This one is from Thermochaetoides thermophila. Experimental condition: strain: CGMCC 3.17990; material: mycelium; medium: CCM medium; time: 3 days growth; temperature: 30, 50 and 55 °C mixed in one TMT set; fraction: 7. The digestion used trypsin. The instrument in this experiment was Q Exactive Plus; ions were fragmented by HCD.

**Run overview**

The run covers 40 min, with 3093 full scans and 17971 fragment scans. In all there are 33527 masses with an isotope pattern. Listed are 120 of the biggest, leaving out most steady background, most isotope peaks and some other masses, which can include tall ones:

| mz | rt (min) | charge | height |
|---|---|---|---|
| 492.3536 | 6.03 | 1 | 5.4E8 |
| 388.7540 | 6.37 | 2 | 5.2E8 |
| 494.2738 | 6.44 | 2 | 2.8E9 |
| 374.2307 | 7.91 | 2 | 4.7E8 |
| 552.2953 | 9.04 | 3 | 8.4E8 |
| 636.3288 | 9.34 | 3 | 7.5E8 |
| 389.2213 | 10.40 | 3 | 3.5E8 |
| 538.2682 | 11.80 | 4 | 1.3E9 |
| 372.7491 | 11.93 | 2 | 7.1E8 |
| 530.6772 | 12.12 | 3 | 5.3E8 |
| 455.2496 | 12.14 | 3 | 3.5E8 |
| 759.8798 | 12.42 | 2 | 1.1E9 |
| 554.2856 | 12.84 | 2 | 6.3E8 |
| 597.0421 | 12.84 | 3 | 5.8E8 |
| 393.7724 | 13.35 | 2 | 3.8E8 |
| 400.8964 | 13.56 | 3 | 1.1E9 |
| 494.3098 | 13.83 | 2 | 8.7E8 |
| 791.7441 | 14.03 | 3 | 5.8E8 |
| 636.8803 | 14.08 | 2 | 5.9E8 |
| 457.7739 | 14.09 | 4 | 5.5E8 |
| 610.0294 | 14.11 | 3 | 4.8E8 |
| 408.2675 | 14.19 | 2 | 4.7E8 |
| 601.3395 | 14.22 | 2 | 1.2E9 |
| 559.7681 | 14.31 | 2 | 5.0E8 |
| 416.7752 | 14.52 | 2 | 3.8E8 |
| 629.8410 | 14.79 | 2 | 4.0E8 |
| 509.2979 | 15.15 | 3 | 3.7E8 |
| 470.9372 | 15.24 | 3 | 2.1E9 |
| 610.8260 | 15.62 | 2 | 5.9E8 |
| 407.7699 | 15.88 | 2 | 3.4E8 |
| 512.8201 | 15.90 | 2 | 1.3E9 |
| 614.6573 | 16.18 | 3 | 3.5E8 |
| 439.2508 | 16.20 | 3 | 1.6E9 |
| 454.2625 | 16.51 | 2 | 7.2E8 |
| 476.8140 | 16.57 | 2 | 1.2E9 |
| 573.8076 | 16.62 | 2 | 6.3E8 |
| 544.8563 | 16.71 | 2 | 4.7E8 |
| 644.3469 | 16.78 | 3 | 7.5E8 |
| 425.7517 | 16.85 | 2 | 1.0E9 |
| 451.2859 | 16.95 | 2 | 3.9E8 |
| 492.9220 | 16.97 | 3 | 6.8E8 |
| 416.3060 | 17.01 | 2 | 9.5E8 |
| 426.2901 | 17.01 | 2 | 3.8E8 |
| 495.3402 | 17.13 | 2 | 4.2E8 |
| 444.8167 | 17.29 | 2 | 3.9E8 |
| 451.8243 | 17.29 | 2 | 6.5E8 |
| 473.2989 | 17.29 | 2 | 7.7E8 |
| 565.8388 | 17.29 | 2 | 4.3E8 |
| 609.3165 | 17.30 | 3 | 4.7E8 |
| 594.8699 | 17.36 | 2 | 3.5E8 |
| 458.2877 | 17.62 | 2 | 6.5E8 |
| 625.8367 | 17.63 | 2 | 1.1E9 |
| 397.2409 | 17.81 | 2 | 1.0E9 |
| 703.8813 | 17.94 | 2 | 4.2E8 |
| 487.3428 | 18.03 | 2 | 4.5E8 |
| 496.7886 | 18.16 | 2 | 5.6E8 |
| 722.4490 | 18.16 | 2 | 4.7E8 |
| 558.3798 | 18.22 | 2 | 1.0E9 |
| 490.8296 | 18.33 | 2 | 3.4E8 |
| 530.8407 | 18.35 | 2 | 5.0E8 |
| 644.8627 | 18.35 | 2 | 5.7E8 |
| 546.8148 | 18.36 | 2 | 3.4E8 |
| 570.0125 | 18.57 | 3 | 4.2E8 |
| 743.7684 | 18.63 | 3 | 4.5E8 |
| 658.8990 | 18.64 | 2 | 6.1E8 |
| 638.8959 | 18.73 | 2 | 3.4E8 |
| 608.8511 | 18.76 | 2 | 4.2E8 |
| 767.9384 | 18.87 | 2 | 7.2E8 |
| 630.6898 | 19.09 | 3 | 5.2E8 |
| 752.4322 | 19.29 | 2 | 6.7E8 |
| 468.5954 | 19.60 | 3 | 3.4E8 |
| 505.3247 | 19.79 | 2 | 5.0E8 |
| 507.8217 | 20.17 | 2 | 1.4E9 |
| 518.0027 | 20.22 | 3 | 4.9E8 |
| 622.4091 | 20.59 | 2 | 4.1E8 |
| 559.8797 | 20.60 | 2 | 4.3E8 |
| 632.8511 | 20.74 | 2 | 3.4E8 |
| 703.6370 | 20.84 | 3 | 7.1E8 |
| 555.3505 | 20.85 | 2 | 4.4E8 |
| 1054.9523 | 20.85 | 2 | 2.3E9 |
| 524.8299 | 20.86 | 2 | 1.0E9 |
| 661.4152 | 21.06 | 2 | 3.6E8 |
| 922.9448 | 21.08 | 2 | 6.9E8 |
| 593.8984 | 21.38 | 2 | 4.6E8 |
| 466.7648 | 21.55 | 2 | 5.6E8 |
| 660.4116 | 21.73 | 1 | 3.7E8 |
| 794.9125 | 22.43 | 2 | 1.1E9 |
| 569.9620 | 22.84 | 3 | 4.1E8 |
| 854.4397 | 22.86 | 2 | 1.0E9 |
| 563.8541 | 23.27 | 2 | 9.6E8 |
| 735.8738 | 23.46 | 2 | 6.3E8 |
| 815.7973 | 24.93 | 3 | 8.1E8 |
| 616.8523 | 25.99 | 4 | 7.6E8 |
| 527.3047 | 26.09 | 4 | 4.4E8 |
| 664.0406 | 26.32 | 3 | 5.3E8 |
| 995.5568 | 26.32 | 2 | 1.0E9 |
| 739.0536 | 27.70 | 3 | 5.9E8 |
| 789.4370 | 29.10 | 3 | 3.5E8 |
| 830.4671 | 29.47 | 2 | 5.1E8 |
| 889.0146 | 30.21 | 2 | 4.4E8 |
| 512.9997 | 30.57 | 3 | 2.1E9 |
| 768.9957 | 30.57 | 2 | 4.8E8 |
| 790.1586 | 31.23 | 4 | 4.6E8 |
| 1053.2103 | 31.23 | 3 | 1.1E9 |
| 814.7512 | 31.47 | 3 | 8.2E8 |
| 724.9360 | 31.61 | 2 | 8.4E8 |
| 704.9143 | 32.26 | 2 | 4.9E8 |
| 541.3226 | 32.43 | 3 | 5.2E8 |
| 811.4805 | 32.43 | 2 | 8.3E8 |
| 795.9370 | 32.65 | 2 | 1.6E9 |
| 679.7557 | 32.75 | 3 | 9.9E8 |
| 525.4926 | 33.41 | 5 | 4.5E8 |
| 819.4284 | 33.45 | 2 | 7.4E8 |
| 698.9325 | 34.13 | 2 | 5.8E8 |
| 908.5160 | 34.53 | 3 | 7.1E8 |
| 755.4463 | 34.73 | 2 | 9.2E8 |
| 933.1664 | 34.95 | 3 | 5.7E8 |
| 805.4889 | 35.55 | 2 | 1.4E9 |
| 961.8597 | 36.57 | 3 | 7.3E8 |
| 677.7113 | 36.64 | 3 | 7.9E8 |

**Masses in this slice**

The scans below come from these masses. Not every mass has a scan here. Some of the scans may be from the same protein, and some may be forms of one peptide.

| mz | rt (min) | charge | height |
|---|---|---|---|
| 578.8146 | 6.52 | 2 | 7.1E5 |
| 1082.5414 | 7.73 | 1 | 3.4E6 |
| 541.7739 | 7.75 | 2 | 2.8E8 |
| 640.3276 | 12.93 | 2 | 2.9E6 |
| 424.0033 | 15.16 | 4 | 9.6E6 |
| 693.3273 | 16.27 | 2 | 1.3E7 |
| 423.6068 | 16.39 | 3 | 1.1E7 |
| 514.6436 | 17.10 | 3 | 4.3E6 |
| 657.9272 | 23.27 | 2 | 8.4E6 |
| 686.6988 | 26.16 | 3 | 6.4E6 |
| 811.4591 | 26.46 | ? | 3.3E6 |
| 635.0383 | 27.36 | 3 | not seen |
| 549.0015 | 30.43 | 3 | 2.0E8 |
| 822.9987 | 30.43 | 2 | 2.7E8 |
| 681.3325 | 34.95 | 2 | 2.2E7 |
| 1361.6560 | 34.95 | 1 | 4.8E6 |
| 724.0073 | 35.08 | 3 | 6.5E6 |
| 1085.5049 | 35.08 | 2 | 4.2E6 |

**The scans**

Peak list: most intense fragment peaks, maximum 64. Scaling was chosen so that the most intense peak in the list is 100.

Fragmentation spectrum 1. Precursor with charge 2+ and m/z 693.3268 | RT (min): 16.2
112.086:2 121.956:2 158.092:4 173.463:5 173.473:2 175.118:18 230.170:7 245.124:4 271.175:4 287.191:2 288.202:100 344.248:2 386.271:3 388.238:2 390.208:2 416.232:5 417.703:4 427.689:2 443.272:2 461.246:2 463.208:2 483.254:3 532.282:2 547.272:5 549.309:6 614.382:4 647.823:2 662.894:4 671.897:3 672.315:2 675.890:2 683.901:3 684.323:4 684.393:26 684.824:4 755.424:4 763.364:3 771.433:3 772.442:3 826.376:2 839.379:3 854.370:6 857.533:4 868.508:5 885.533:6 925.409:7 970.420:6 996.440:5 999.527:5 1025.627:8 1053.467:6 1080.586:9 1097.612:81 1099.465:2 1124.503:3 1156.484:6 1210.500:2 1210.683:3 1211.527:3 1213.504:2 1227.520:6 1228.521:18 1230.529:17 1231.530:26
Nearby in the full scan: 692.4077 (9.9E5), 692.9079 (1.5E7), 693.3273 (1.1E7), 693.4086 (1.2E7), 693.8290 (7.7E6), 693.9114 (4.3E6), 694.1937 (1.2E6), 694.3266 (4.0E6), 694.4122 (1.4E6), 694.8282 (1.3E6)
Sequences that fit: {"[TMT6plex]-GEMFC[Carbamidomethyl]AAGASR": 0.99}
Peak annotations: 112.086 immonium R-NH3; 158.092 y(1)-NH3; 175.118 y(1); 230.170 whole tag; 245.124 y(2)-NH3; 287.191 b(1); 388.238 a(2); 390.208 y(4); 416.232 b(2); 461.246 y(5); 532.282 y(6); 547.272 b(3); 684.323 prec-H2O^2+; 684.824 prec-H2O^2+ M+1; 826.376 a(5); 839.379 y(8); 854.370 b(5); 925.409 b(6); 970.420 y(9); 996.440 b(7); 1053.467 b(8); 1099.465 y(10); 1124.503 b(9); 1211.527 b(10)
Probable co-eluting peptide: [TMT6plex]-RVESALPDLR/2 at m/z 692.91, with 288.202 y(2); 614.382 b(3); 771.433 y(7); 885.533 b(6); 1097.612 b(8)

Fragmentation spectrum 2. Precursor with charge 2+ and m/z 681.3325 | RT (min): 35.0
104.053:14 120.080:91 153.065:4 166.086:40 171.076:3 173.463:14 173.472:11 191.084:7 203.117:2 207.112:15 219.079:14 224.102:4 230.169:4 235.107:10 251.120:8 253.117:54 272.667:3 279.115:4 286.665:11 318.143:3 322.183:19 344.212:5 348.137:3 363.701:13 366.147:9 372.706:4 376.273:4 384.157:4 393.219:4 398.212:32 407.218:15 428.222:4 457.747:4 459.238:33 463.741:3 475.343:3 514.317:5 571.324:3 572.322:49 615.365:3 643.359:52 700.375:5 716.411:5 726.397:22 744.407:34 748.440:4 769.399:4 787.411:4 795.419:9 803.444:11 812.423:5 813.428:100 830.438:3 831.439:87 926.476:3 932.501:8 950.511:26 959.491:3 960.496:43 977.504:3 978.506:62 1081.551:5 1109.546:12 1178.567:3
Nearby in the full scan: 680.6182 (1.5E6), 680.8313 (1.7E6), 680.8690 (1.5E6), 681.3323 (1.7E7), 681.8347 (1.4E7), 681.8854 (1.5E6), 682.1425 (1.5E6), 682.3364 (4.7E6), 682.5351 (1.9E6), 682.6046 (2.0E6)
Sequences that fit: {"[TMT6plex]-NDLATSFMSF": 0.99}
Peak annotations: 104.053 immonium M; 120.080 immonium F; 166.086 y(1); 191.084 int MS-CO; 219.079 int MS; 230.169 whole tag; 235.107 y(2)-H2O; 251.120 int FM-CO; 253.117 y(2); 279.115 int FM; 344.212 b(1); 366.147 y(3)-H2O; 384.157 y(3); 459.238 b(2); 572.322 b(3); 615.365 a(4); 643.359 b(4); 716.411 a(5); 726.397 b(5)-H2O; 744.407 b(5); 803.444 a(6); 813.428 b(6)-H2O; 831.439 b(6); 950.511 a(7); 960.496 b(7)-H2O; 978.506 b(7); 1081.551 a(8); 1109.546 b(8); 1178.567 b(9)-H2O

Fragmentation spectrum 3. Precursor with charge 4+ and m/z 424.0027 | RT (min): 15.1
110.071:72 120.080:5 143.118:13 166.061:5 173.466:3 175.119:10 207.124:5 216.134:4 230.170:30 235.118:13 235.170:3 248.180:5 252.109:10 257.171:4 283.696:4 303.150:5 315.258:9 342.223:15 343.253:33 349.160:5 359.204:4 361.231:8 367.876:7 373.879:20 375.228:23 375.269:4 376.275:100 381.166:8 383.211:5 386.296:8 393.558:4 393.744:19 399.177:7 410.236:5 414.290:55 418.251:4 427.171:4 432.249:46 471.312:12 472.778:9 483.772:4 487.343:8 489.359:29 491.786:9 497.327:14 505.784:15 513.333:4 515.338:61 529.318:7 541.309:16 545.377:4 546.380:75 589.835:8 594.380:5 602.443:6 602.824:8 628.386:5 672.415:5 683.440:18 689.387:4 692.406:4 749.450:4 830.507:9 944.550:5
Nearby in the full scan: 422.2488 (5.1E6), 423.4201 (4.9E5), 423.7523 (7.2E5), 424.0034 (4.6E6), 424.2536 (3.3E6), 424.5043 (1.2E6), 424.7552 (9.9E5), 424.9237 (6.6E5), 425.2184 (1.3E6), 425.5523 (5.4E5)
Sequences that fit: {"[TMT6plex]-LATPHNFHGIK[TMT6plex]": 0.99}
Peak annotations: 110.071 immonium H; 120.080 immonium F; 207.124 int PH-CO; 230.170 whole tag; 235.118 int PH; 252.109 int HN; 315.258 a(1); 342.223 y(4)^2+; 343.253 b(1); 349.160 int PHN; 375.228 b(5)^2+; 376.275 y(1); 383.211 b(8)^3+; 386.296 a(2); 393.558 y(8)^3+; 399.177 int HNF; 414.290 b(2); 432.249 b(6)^2+; 472.778 y(6)^2+; 487.343 a(3); 489.359 y(2); 497.327 b(3)-H2O; 505.784 b(7)^2+; 515.338 b(3); 541.309 y(7)^2+; 546.380 y(3); 589.835 y(8)^2+; 594.380 b(4)-H2O; 602.824 b(9)^2+; 683.440 y(4); 749.450 b(5); 830.507 y(5); 944.550 y(6)

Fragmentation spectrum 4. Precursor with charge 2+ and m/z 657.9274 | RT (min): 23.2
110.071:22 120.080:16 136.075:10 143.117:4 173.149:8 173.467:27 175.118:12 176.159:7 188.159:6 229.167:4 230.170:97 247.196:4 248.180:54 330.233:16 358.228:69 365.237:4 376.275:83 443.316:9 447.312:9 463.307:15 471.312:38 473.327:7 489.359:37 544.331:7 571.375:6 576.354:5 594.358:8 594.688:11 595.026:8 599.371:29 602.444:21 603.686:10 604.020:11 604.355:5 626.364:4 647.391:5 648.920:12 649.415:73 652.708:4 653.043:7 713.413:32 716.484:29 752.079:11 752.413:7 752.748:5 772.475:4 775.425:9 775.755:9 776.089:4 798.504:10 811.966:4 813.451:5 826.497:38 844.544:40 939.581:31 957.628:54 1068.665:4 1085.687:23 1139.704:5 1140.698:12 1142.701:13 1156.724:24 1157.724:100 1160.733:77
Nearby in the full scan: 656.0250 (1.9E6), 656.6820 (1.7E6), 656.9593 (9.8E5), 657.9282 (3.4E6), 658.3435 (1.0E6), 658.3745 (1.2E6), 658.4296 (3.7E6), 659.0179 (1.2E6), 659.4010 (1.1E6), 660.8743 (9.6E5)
Sequences that fit: {"[TMT6plex]-QIQNLLK[TMT6plex]": 0.99}
Peak annotations: 230.170 whole tag; 330.233 a(1); 358.228 b(1); 376.275 y(1); 443.316 a(2); 471.312 b(2); 489.359 y(2); 571.375 a(3); 599.371 b(3); 602.444 y(3); 648.920 prec-H2O^2+; 649.415 prec-NH3^2+; 713.413 b(4); 716.484 y(4); 798.504 a(5); 826.497 b(5); 844.544 y(5); 939.581 b(6); 957.628 y(6)

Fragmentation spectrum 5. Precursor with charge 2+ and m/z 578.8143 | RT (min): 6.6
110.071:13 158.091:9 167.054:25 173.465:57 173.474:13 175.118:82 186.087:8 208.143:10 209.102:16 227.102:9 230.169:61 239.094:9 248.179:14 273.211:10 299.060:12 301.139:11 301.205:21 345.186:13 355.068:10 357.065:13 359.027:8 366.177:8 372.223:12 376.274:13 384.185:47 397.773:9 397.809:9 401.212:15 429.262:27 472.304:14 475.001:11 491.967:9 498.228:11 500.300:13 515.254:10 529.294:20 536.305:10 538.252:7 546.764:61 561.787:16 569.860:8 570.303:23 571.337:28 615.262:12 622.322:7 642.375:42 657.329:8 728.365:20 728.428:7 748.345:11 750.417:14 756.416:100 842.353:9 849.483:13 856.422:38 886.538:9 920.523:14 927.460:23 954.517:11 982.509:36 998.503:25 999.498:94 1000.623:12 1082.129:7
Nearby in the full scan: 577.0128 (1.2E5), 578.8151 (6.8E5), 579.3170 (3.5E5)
Sequences that fit: {"[TMT6plex]-AQAAANPER": 0.99}
Peak annotations: 158.091 y(1)-NH3; 175.118 y(1); 186.087 int AN; 227.102 int PE; 230.169 whole tag; 273.211 a(1); 301.205 b(1); 384.185 y(3)-NH3; 401.212 y(3); 429.262 b(2); 472.304 a(3); 498.228 y(4)-NH3; 500.300 b(3); 515.254 y(4); 570.303 prec-NH3^2+; 571.337 b(4); 642.375 b(5); 657.329 y(6); 728.365 y(7); 756.416 b(6); 856.422 y(8); 954.517 a(8); 982.509 b(8)

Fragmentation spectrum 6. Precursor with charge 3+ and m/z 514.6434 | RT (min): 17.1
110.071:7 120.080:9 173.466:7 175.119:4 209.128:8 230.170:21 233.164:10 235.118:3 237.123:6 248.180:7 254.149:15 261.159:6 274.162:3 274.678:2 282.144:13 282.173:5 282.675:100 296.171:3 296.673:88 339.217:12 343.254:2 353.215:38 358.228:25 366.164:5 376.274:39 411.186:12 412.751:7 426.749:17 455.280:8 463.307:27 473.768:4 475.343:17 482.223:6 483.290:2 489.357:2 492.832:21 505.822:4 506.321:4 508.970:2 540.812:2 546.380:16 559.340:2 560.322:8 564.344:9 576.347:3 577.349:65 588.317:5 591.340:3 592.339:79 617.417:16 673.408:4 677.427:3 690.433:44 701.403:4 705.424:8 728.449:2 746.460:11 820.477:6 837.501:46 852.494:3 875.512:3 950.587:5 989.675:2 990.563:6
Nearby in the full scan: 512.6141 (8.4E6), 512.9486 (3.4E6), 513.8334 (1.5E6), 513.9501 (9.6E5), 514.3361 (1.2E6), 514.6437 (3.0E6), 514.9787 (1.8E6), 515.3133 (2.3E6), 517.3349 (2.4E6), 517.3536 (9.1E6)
Sequences that fit: {"[TMT6plex]-QPHIFLNSK[TMT6plex]": 0.99}
Peak annotations: 110.071 immonium H; 120.080 immonium F; 230.170 whole tag; 233.164 int IF-CO; 235.118 int PH; 261.159 int IF; 296.673 b(3)^2+; 353.215 b(4)^2+; 358.228 b(1); 376.274 y(1); 426.749 b(5)^2+; 455.280 b(2); 463.307 y(2); 483.290 b(6)^2+; 508.970 prec-NH3^3+; 559.340 y(3)-H2O; 560.322 y(3)-NH3; 564.344 a(3); 577.349 y(3); 592.339 b(3); 673.408 y(4)-NH3; 677.427 a(4); 690.433 y(4); 705.424 b(4); 820.477 y(5)-NH3; 837.501 y(5); 852.494 b(5); 950.587 y(6)

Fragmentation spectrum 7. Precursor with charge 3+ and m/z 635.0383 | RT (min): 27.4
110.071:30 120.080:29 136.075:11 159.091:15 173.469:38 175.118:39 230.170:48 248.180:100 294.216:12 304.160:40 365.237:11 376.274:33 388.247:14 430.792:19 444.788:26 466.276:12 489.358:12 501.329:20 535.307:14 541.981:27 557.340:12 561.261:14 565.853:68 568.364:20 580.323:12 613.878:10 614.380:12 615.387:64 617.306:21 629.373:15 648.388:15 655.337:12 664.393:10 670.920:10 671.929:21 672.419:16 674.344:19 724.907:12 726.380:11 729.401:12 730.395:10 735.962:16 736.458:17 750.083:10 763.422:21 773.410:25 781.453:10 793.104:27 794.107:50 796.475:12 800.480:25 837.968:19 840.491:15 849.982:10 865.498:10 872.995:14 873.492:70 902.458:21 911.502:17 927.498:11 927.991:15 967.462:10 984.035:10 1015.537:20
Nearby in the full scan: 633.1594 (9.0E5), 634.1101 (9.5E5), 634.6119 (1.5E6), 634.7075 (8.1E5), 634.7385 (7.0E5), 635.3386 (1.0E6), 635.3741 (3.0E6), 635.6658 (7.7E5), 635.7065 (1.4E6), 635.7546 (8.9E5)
Sequences that fit: {"[TMT6plex]-K[TMT6plex]MGILEVIQEER": 0.99}
Peak annotations: 175.118 y(1); 230.170 whole tag; 294.216 b(1)^2+; 304.160 y(2); 388.247 b(3)^2+; 444.788 b(4)^2+; 501.329 b(5)^2+; 557.340 b(6)-NH3^2+; 561.261 y(4); 565.853 b(6)^2+; 615.387 b(7)^2+; 671.929 b(8)^2+; 674.344 y(5); 735.962 b(9)^2+; 736.458 b(9)^2+ M+1; 773.410 y(6); 800.480 b(10)^2+; 902.458 y(7); 1015.537 y(8)

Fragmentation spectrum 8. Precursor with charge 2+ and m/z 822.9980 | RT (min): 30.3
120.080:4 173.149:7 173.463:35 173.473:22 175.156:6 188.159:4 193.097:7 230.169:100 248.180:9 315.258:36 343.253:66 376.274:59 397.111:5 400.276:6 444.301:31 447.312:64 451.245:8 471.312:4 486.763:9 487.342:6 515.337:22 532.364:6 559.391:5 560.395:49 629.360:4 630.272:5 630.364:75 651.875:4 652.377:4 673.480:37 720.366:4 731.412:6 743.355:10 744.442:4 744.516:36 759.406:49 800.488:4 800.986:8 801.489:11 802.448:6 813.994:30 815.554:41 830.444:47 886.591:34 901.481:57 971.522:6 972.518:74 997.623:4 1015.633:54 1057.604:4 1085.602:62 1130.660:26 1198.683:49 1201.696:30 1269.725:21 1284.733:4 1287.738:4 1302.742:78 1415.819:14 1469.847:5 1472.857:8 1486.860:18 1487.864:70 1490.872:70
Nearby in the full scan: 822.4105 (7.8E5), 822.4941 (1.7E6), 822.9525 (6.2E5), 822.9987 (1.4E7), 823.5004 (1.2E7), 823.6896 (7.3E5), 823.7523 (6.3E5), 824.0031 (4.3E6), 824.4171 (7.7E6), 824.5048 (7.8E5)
Sequences that fit: {"[TMT6plex]-ITADEAAALLAK[TMT6plex]": 0.99}
Peak annotations: 230.169 whole tag; 315.258 a(1); 343.253 b(1); 376.274 y(1); 444.301 b(2); 447.312 y(2); 487.342 a(3); 515.337 b(3); 560.395 y(3); 630.364 b(4); 651.875 y(11)^2+; 652.377 y(11)^2+ M+1; 673.480 y(4); 731.412 a(5); 744.516 y(5); 759.406 b(5); 802.448 a(6); 813.994 prec-H2O^2+; 815.554 y(6); 830.444 b(6); 886.591 y(7); 901.481 b(7); 972.518 b(8); 997.623 y(8)-H2O; 1015.633 y(8); 1057.604 a(9); 1085.602 b(9); 1130.660 y(9); 1198.683 b(10); 1201.696 y(10); 1269.725 b(11); 1284.733 y(11)-H2O; 1302.742 y(11)

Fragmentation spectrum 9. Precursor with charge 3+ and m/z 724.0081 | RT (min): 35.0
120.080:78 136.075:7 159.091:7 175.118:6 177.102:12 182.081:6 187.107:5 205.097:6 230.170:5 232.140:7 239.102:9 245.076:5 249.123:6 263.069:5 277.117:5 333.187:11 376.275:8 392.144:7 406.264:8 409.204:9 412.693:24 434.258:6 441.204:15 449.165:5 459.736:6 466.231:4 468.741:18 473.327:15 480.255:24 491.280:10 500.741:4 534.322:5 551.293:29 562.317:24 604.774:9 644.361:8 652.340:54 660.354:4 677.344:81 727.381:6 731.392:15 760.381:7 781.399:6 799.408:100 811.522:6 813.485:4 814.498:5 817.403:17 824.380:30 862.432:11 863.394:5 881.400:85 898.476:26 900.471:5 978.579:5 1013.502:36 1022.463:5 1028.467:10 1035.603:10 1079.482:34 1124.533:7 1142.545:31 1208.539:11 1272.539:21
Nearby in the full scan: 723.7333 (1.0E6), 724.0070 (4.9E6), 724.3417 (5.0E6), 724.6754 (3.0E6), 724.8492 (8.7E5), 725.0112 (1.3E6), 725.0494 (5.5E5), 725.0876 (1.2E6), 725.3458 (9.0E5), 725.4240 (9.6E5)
Sequences that fit: {"[TMT6plex]-GFGADM[Oxidation]GFEDVFTAFTGR": 0.99}
Peak annotations: 120.080 immonium F; 175.118 y(1); 177.102 int FG-CO; 205.097 int FG; 230.170 whole tag; 232.140 y(2); 245.076 int ED; 249.123 int FT; 263.069 int DM[Oxidation]; 277.117 int FE; 333.187 y(3); 392.144 int FED; 406.264 a(2); 434.258 b(2); 449.165 int GFED; 480.255 y(4); 491.280 b(3); 534.322 a(4); 551.293 y(5); 562.317 b(4); 652.340 y(6); 677.344 b(5); 760.381 b(6)-CH4SO; 781.399 y(7)-H2O; 799.408 y(7); 817.403 b(7)-CH4SO; 824.380 b(6); 863.394 b(7)-H2O; 881.400 b(7); 898.476 y(8); 1013.502 y(9); 1028.467 b(8); 1124.533 y(10)-H2O; 1142.545 y(10); 1208.539 b(10)-CH4SO; 1272.539 b(10)

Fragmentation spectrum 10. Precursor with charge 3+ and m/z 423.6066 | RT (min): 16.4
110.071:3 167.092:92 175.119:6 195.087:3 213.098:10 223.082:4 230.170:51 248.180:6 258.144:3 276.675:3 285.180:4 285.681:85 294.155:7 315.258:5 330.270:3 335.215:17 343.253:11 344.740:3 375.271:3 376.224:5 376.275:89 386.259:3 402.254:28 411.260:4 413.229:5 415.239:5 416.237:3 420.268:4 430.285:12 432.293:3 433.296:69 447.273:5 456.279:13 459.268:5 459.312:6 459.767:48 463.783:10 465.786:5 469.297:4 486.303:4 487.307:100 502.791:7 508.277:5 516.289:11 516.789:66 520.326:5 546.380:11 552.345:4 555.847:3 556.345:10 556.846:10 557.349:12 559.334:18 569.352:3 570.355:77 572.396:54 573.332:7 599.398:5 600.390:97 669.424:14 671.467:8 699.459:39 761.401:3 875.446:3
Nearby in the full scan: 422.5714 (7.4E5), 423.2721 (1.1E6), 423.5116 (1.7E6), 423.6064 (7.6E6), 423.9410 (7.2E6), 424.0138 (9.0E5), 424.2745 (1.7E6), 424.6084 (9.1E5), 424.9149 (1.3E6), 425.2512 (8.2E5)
Sequences that fit: {"[TMT6plex]-LSGIVH[Carbamidomethyl]K[TMT6plex]": 0.90}
Peak annotations: 110.071 immonium H; 230.170 whole tag; 258.144 int SGI; 285.681 y(2)^2+; 294.155 int VH[Carbamidomethyl]; 315.258 a(1); 335.215 y(3)^2+; 343.253 b(1); 376.275 y(1); 420.268 y(5)^2+; 430.285 b(2); 447.273 b(6)^2+; 459.312 a(3); 463.783 y(6)^2+; 469.297 b(3)-H2O; 487.307 b(3); 552.345 y(2)-H2O; 570.355 y(2); 572.396 a(4); 600.390 b(4); 669.424 y(3); 671.467 a(5); 699.459 b(5)

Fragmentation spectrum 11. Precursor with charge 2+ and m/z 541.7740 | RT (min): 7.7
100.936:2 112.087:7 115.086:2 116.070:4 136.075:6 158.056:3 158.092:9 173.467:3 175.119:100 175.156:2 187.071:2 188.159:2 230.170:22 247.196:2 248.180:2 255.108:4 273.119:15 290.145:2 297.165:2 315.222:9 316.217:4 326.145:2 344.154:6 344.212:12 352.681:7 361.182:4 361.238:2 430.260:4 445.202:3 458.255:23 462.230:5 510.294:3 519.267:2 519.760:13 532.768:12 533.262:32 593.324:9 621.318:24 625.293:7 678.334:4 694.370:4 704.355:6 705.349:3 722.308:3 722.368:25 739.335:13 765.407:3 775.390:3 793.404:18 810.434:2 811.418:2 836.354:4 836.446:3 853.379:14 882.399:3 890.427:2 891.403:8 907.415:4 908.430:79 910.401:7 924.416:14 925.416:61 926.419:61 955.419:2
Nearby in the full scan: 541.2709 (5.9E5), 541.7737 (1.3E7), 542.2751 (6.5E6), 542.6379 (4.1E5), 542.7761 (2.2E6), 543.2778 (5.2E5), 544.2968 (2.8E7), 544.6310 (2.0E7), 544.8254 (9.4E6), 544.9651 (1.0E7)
Sequences that fit: {"[TMT6plex]-NNYTADR": 0.99}
Peak annotations: 112.087 immonium R-NH3; 136.075 immonium Y; 158.092 y(1)-NH3; 175.119 y(1); 187.071 int AD; 230.170 whole tag; 273.119 y(2)-NH3; 290.145 y(2); 316.217 a(1); 344.154 y(3)-NH3; 344.212 b(1); 361.182 y(3); 430.260 a(2); 445.202 y(4)-NH3; 458.255 b(2); 462.230 y(4); 532.768 prec-H2O^2+; 533.262 prec-NH3^2+; 593.324 a(3); 621.318 b(3); 625.293 y(5); 694.370 a(4); 704.355 b(4)-H2O; 722.308 y(6)-NH3; 722.368 b(4); 739.335 y(6); 765.407 a(5); 775.390 b(5)-H2O; 793.404 b(5); 890.427 b(6)-H2O; 891.403 b(6)-NH3; 908.430 b(6)

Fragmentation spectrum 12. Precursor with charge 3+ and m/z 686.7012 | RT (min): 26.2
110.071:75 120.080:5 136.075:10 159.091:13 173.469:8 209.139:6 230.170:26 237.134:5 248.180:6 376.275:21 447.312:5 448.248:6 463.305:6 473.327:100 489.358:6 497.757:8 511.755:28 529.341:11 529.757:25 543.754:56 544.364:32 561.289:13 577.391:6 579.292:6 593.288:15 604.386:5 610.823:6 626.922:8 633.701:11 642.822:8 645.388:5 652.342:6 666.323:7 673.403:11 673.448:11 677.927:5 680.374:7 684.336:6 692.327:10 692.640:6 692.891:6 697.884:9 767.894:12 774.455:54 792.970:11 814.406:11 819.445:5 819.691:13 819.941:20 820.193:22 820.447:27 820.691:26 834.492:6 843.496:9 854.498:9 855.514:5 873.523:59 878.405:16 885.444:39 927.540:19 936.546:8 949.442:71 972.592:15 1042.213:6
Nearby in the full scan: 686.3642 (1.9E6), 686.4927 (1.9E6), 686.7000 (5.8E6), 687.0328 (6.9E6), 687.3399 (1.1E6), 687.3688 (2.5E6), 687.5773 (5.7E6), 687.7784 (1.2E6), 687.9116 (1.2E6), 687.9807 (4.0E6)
Sequences that fit: {"[TMT6plex]-M[Oxidation]EWWAHVVTEAPK[TMT6plex]": 0.99}
Peak annotations: 110.071 immonium H; 159.091 immonium W; 209.139 int HV-CO; 230.170 whole tag; 237.134 int HV; 376.275 y(1); 473.327 y(2); 543.754 b(6)^2+; 544.364 y(3); 593.288 b(7)^2+; 642.822 b(8)^2+; 673.403 y(4); 684.336 b(9)-H2O^2+; 692.327 b(3); 774.455 y(5); 814.406 b(4)-CH4SO; 855.514 y(6)-H2O; 873.523 y(6); 878.405 b(4); 885.444 b(5)-CH4SO; 949.442 b(5); 972.592 y(7)

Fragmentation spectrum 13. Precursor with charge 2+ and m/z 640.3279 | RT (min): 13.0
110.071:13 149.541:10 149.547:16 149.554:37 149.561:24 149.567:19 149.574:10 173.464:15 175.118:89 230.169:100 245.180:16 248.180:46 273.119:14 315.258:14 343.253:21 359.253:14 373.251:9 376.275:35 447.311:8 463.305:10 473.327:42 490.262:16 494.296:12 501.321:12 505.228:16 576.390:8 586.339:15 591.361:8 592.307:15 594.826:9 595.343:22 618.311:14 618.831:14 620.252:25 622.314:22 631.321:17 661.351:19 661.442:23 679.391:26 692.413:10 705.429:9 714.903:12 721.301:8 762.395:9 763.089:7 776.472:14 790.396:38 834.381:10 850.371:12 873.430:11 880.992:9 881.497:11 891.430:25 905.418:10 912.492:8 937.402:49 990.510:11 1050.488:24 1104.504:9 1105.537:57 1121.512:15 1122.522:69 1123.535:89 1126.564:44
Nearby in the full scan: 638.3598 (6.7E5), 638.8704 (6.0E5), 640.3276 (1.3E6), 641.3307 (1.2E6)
Sequences that fit: {"[TMT6plex]-LSAC[Carbamidomethyl]ETVDR": 0.99}
Peak annotations: 175.118 y(1); 230.169 whole tag; 273.119 y(2)-NH3; 315.258 a(1); 343.253 b(1); 473.327 a(3); 490.262 y(4); 501.321 b(3); 631.321 prec-H2O^2+; 661.351 b(4); 762.395 a(5); 790.396 b(5); 850.371 y(7); 873.430 b(6)-H2O; 937.402 y(8); 990.510 b(7); 1105.537 b(8)
Probable co-eluting peptide: [TMT6plex]-C[Carbamidomethyl]DDTLAK[TMT6plex]/2 at m/z 640.85, with 376.275 y(1); 447.311 y(2); 505.228 b(2); 620.252 b(3); 661.442 y(4); 721.301 b(4); 776.472 y(5); 834.381 b(5); 905.418 b(6)

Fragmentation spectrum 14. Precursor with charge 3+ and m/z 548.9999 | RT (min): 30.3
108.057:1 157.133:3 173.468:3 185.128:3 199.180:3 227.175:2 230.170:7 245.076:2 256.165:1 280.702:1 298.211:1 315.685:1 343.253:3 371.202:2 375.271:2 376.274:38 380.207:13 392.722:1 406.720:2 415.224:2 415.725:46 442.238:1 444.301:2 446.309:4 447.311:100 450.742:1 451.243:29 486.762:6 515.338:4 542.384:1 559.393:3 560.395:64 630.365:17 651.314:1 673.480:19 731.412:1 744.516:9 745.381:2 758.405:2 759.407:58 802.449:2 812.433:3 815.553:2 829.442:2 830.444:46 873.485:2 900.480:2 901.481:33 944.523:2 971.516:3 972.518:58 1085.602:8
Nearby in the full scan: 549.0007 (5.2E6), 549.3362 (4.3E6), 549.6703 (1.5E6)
Same neutral mass as scan 8, in a different charge state and at about the same time. Shared peaks include that scan's b(8), b(9), y(1), y(2), y(3), y(4), y(5) and y(6).
Sequences that fit: {"[TMT6plex]-ITADEAAALLAK[TMT6plex]": 0.99}
Peak annotations: 157.133 int AL-CO; 185.128 int AL; 199.180 int LL-CO; 227.175 int LL; 230.170 whole tag; 245.076 int DE; 256.165 int AAL; 280.702 y(3)^2+; 298.211 int ALL; 343.253 b(1); 376.274 y(1); 444.301 b(2); 447.311 y(2); 515.338 b(3); 542.384 y(3)-H2O; 560.395 y(3); 630.365 b(4); 673.480 y(4); 731.412 a(5); 744.516 y(5); 759.407 b(5); 802.449 a(6); 812.433 b(6)-H2O; 815.553 y(6); 830.444 b(6); 873.485 a(7); 901.481 b(7); 944.523 a(8); 972.518 b(8); 1085.602 b(9)

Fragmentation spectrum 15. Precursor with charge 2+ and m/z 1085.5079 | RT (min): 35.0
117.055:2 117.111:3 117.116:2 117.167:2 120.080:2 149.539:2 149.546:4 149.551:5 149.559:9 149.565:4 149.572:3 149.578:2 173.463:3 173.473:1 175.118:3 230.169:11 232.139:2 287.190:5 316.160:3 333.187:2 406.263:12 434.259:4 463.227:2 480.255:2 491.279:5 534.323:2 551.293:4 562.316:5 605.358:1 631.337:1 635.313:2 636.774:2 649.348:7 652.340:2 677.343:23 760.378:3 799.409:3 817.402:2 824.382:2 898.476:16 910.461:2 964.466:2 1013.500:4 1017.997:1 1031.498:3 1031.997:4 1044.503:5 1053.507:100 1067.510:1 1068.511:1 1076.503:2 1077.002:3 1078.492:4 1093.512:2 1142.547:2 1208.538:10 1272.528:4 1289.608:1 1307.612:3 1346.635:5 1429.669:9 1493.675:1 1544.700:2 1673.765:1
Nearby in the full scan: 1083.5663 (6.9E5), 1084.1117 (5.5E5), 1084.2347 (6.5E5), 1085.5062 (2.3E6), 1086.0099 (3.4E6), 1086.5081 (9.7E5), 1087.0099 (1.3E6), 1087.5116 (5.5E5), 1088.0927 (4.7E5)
The same neutral mass as scan 9, in a different charge state and at about the same time. Recurring here: scan 9's y(3), y(4), y(5), y(6), y(7), y(8), y(9) and y(10).
Sequences that fit: {"[TMT6plex]-GFGADM[Oxidation]GFEDVFTAFTGR": 0.99}
Peak annotations: 120.080 immonium F; 175.118 y(1); 230.169 whole tag; 232.139 y(2); 287.190 b(1); 316.160 y(3)-NH3; 333.187 y(3); 406.263 a(2); 434.259 b(2); 463.227 y(4)-NH3; 480.255 y(4); 491.279 b(3); 534.323 a(4); 551.293 y(5); 562.316 b(4); 635.313 y(6)-NH3; 649.348 a(5); 652.340 y(6); 677.343 b(5); 760.378 b(6)-CH4SO; 799.409 y(7); 817.402 b(7)-CH4SO; 824.382 b(6); 898.476 y(8); 964.466 b(8)-CH4SO; 1013.500 y(9); 1053.507 prec-CH4SO^2+; 1076.503 prec-H2O^2+; 1077.002 prec-NH3^2+; 1093.512 b(9)-CH4SO; 1142.547 y(10); 1208.538 b(10)-CH4SO; 1272.528 b(10); 1289.608 y(11); 1307.612 b(11)-CH4SO; 1346.635 y(12); 1429.669 y(13)-CH4SO; 1493.675 y(13); 1544.700 y(14)-CH4SO

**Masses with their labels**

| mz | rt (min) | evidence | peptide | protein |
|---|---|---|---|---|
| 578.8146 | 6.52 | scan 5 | [TMT6plex]-AQAAANPER | Uncharacterized protein (G0S0S5) |
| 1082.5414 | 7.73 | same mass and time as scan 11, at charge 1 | [TMT6plex]-NNYTADR | mitochondrial processing peptidase (G0SBW8) |
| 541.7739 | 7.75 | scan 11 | [TMT6plex]-NNYTADR | mitochondrial processing peptidase (G0SBW8) |
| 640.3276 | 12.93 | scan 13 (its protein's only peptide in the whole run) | [TMT6plex]-LSAC[Carbamidomethyl]ETVDR | tRNA dimethylallyltransferase (G0SHC9) (rests on one peptide) |
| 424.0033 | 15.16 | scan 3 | [TMT6plex]-LATPHNFHGIK[TMT6plex] | mitochondrial processing peptidase (G0SBW8) |
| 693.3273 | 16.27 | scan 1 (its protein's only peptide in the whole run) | [TMT6plex]-GEMFC[Carbamidomethyl]AAGASR | Putative antiviral protein (G0RZ51) (rests on one peptide) |
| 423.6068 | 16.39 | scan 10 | [TMT6plex]-LSGIVH[Carbamidomethyl]K[TMT6plex] | mitochondrial processing peptidase (G0SBW8) |
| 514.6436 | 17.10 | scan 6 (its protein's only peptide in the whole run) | [TMT6plex]-QPHIFLNSK[TMT6plex] | 40S ribosomal protein S11-like protein (G0SF00) (rests on one peptide) |
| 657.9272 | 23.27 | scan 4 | [TMT6plex]-QIQNLLK[TMT6plex] | Uncharacterized protein (G0S0S5) |
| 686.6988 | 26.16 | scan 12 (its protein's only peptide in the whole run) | [TMT6plex]-M[Oxidation]EWWAHVVTEAPK[TMT6plex] | Nuclear movement protein nudC (G0SF47) (rests on one peptide) |
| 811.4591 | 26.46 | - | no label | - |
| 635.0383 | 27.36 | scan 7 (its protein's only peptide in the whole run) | [TMT6plex]-K[TMT6plex]MGILEVIQEER | non-specific serine/threonine protein kinase (G0S601) (rests on one peptide) |
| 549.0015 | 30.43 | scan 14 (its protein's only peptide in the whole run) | [TMT6plex]-ITADEAAALLAK[TMT6plex] | Succinate dehydrogenase cytochrome-like protein (G0S771) (rests on one peptide) |
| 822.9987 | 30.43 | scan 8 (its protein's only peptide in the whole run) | [TMT6plex]-ITADEAAALLAK[TMT6plex] | Succinate dehydrogenase cytochrome-like protein (G0S771) (rests on one peptide) |
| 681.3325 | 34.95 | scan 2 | [TMT6plex]-NDLATSFMSF | mitochondrial processing peptidase (G0SBW8) |
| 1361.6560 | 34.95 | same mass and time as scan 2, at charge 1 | [TMT6plex]-NDLATSFMSF | mitochondrial processing peptidase (G0SBW8) |
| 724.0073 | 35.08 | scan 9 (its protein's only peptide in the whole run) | [TMT6plex]-GFGADM[Oxidation]GFEDVFTAFTGR | DnaJ homolog 1, mitochondrial (G0S3Q7) (rests on one peptide) |
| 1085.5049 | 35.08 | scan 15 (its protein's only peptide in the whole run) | [TMT6plex]-GFGADM[Oxidation]GFEDVFTAFTGR | DnaJ homolog 1, mitochondrial (G0S3Q7) (rests on one peptide) |

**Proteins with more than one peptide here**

- Scans 2, 3, 10 and 11: 4 peptides of mitochondrial processing peptidase (CTHT_0055060, G0SBW8, Chaetomium thermophilum). These scans cover residues 30-40, 253-259 and 361-377 of its 513 residues.
- Scans 4 and 5: 2 peptides of Uncharacterized protein (CTHT_0011070, G0S0S5, Chaetomium thermophilum). These scans cover residues 41-47 and 108-116 of its 209 residues.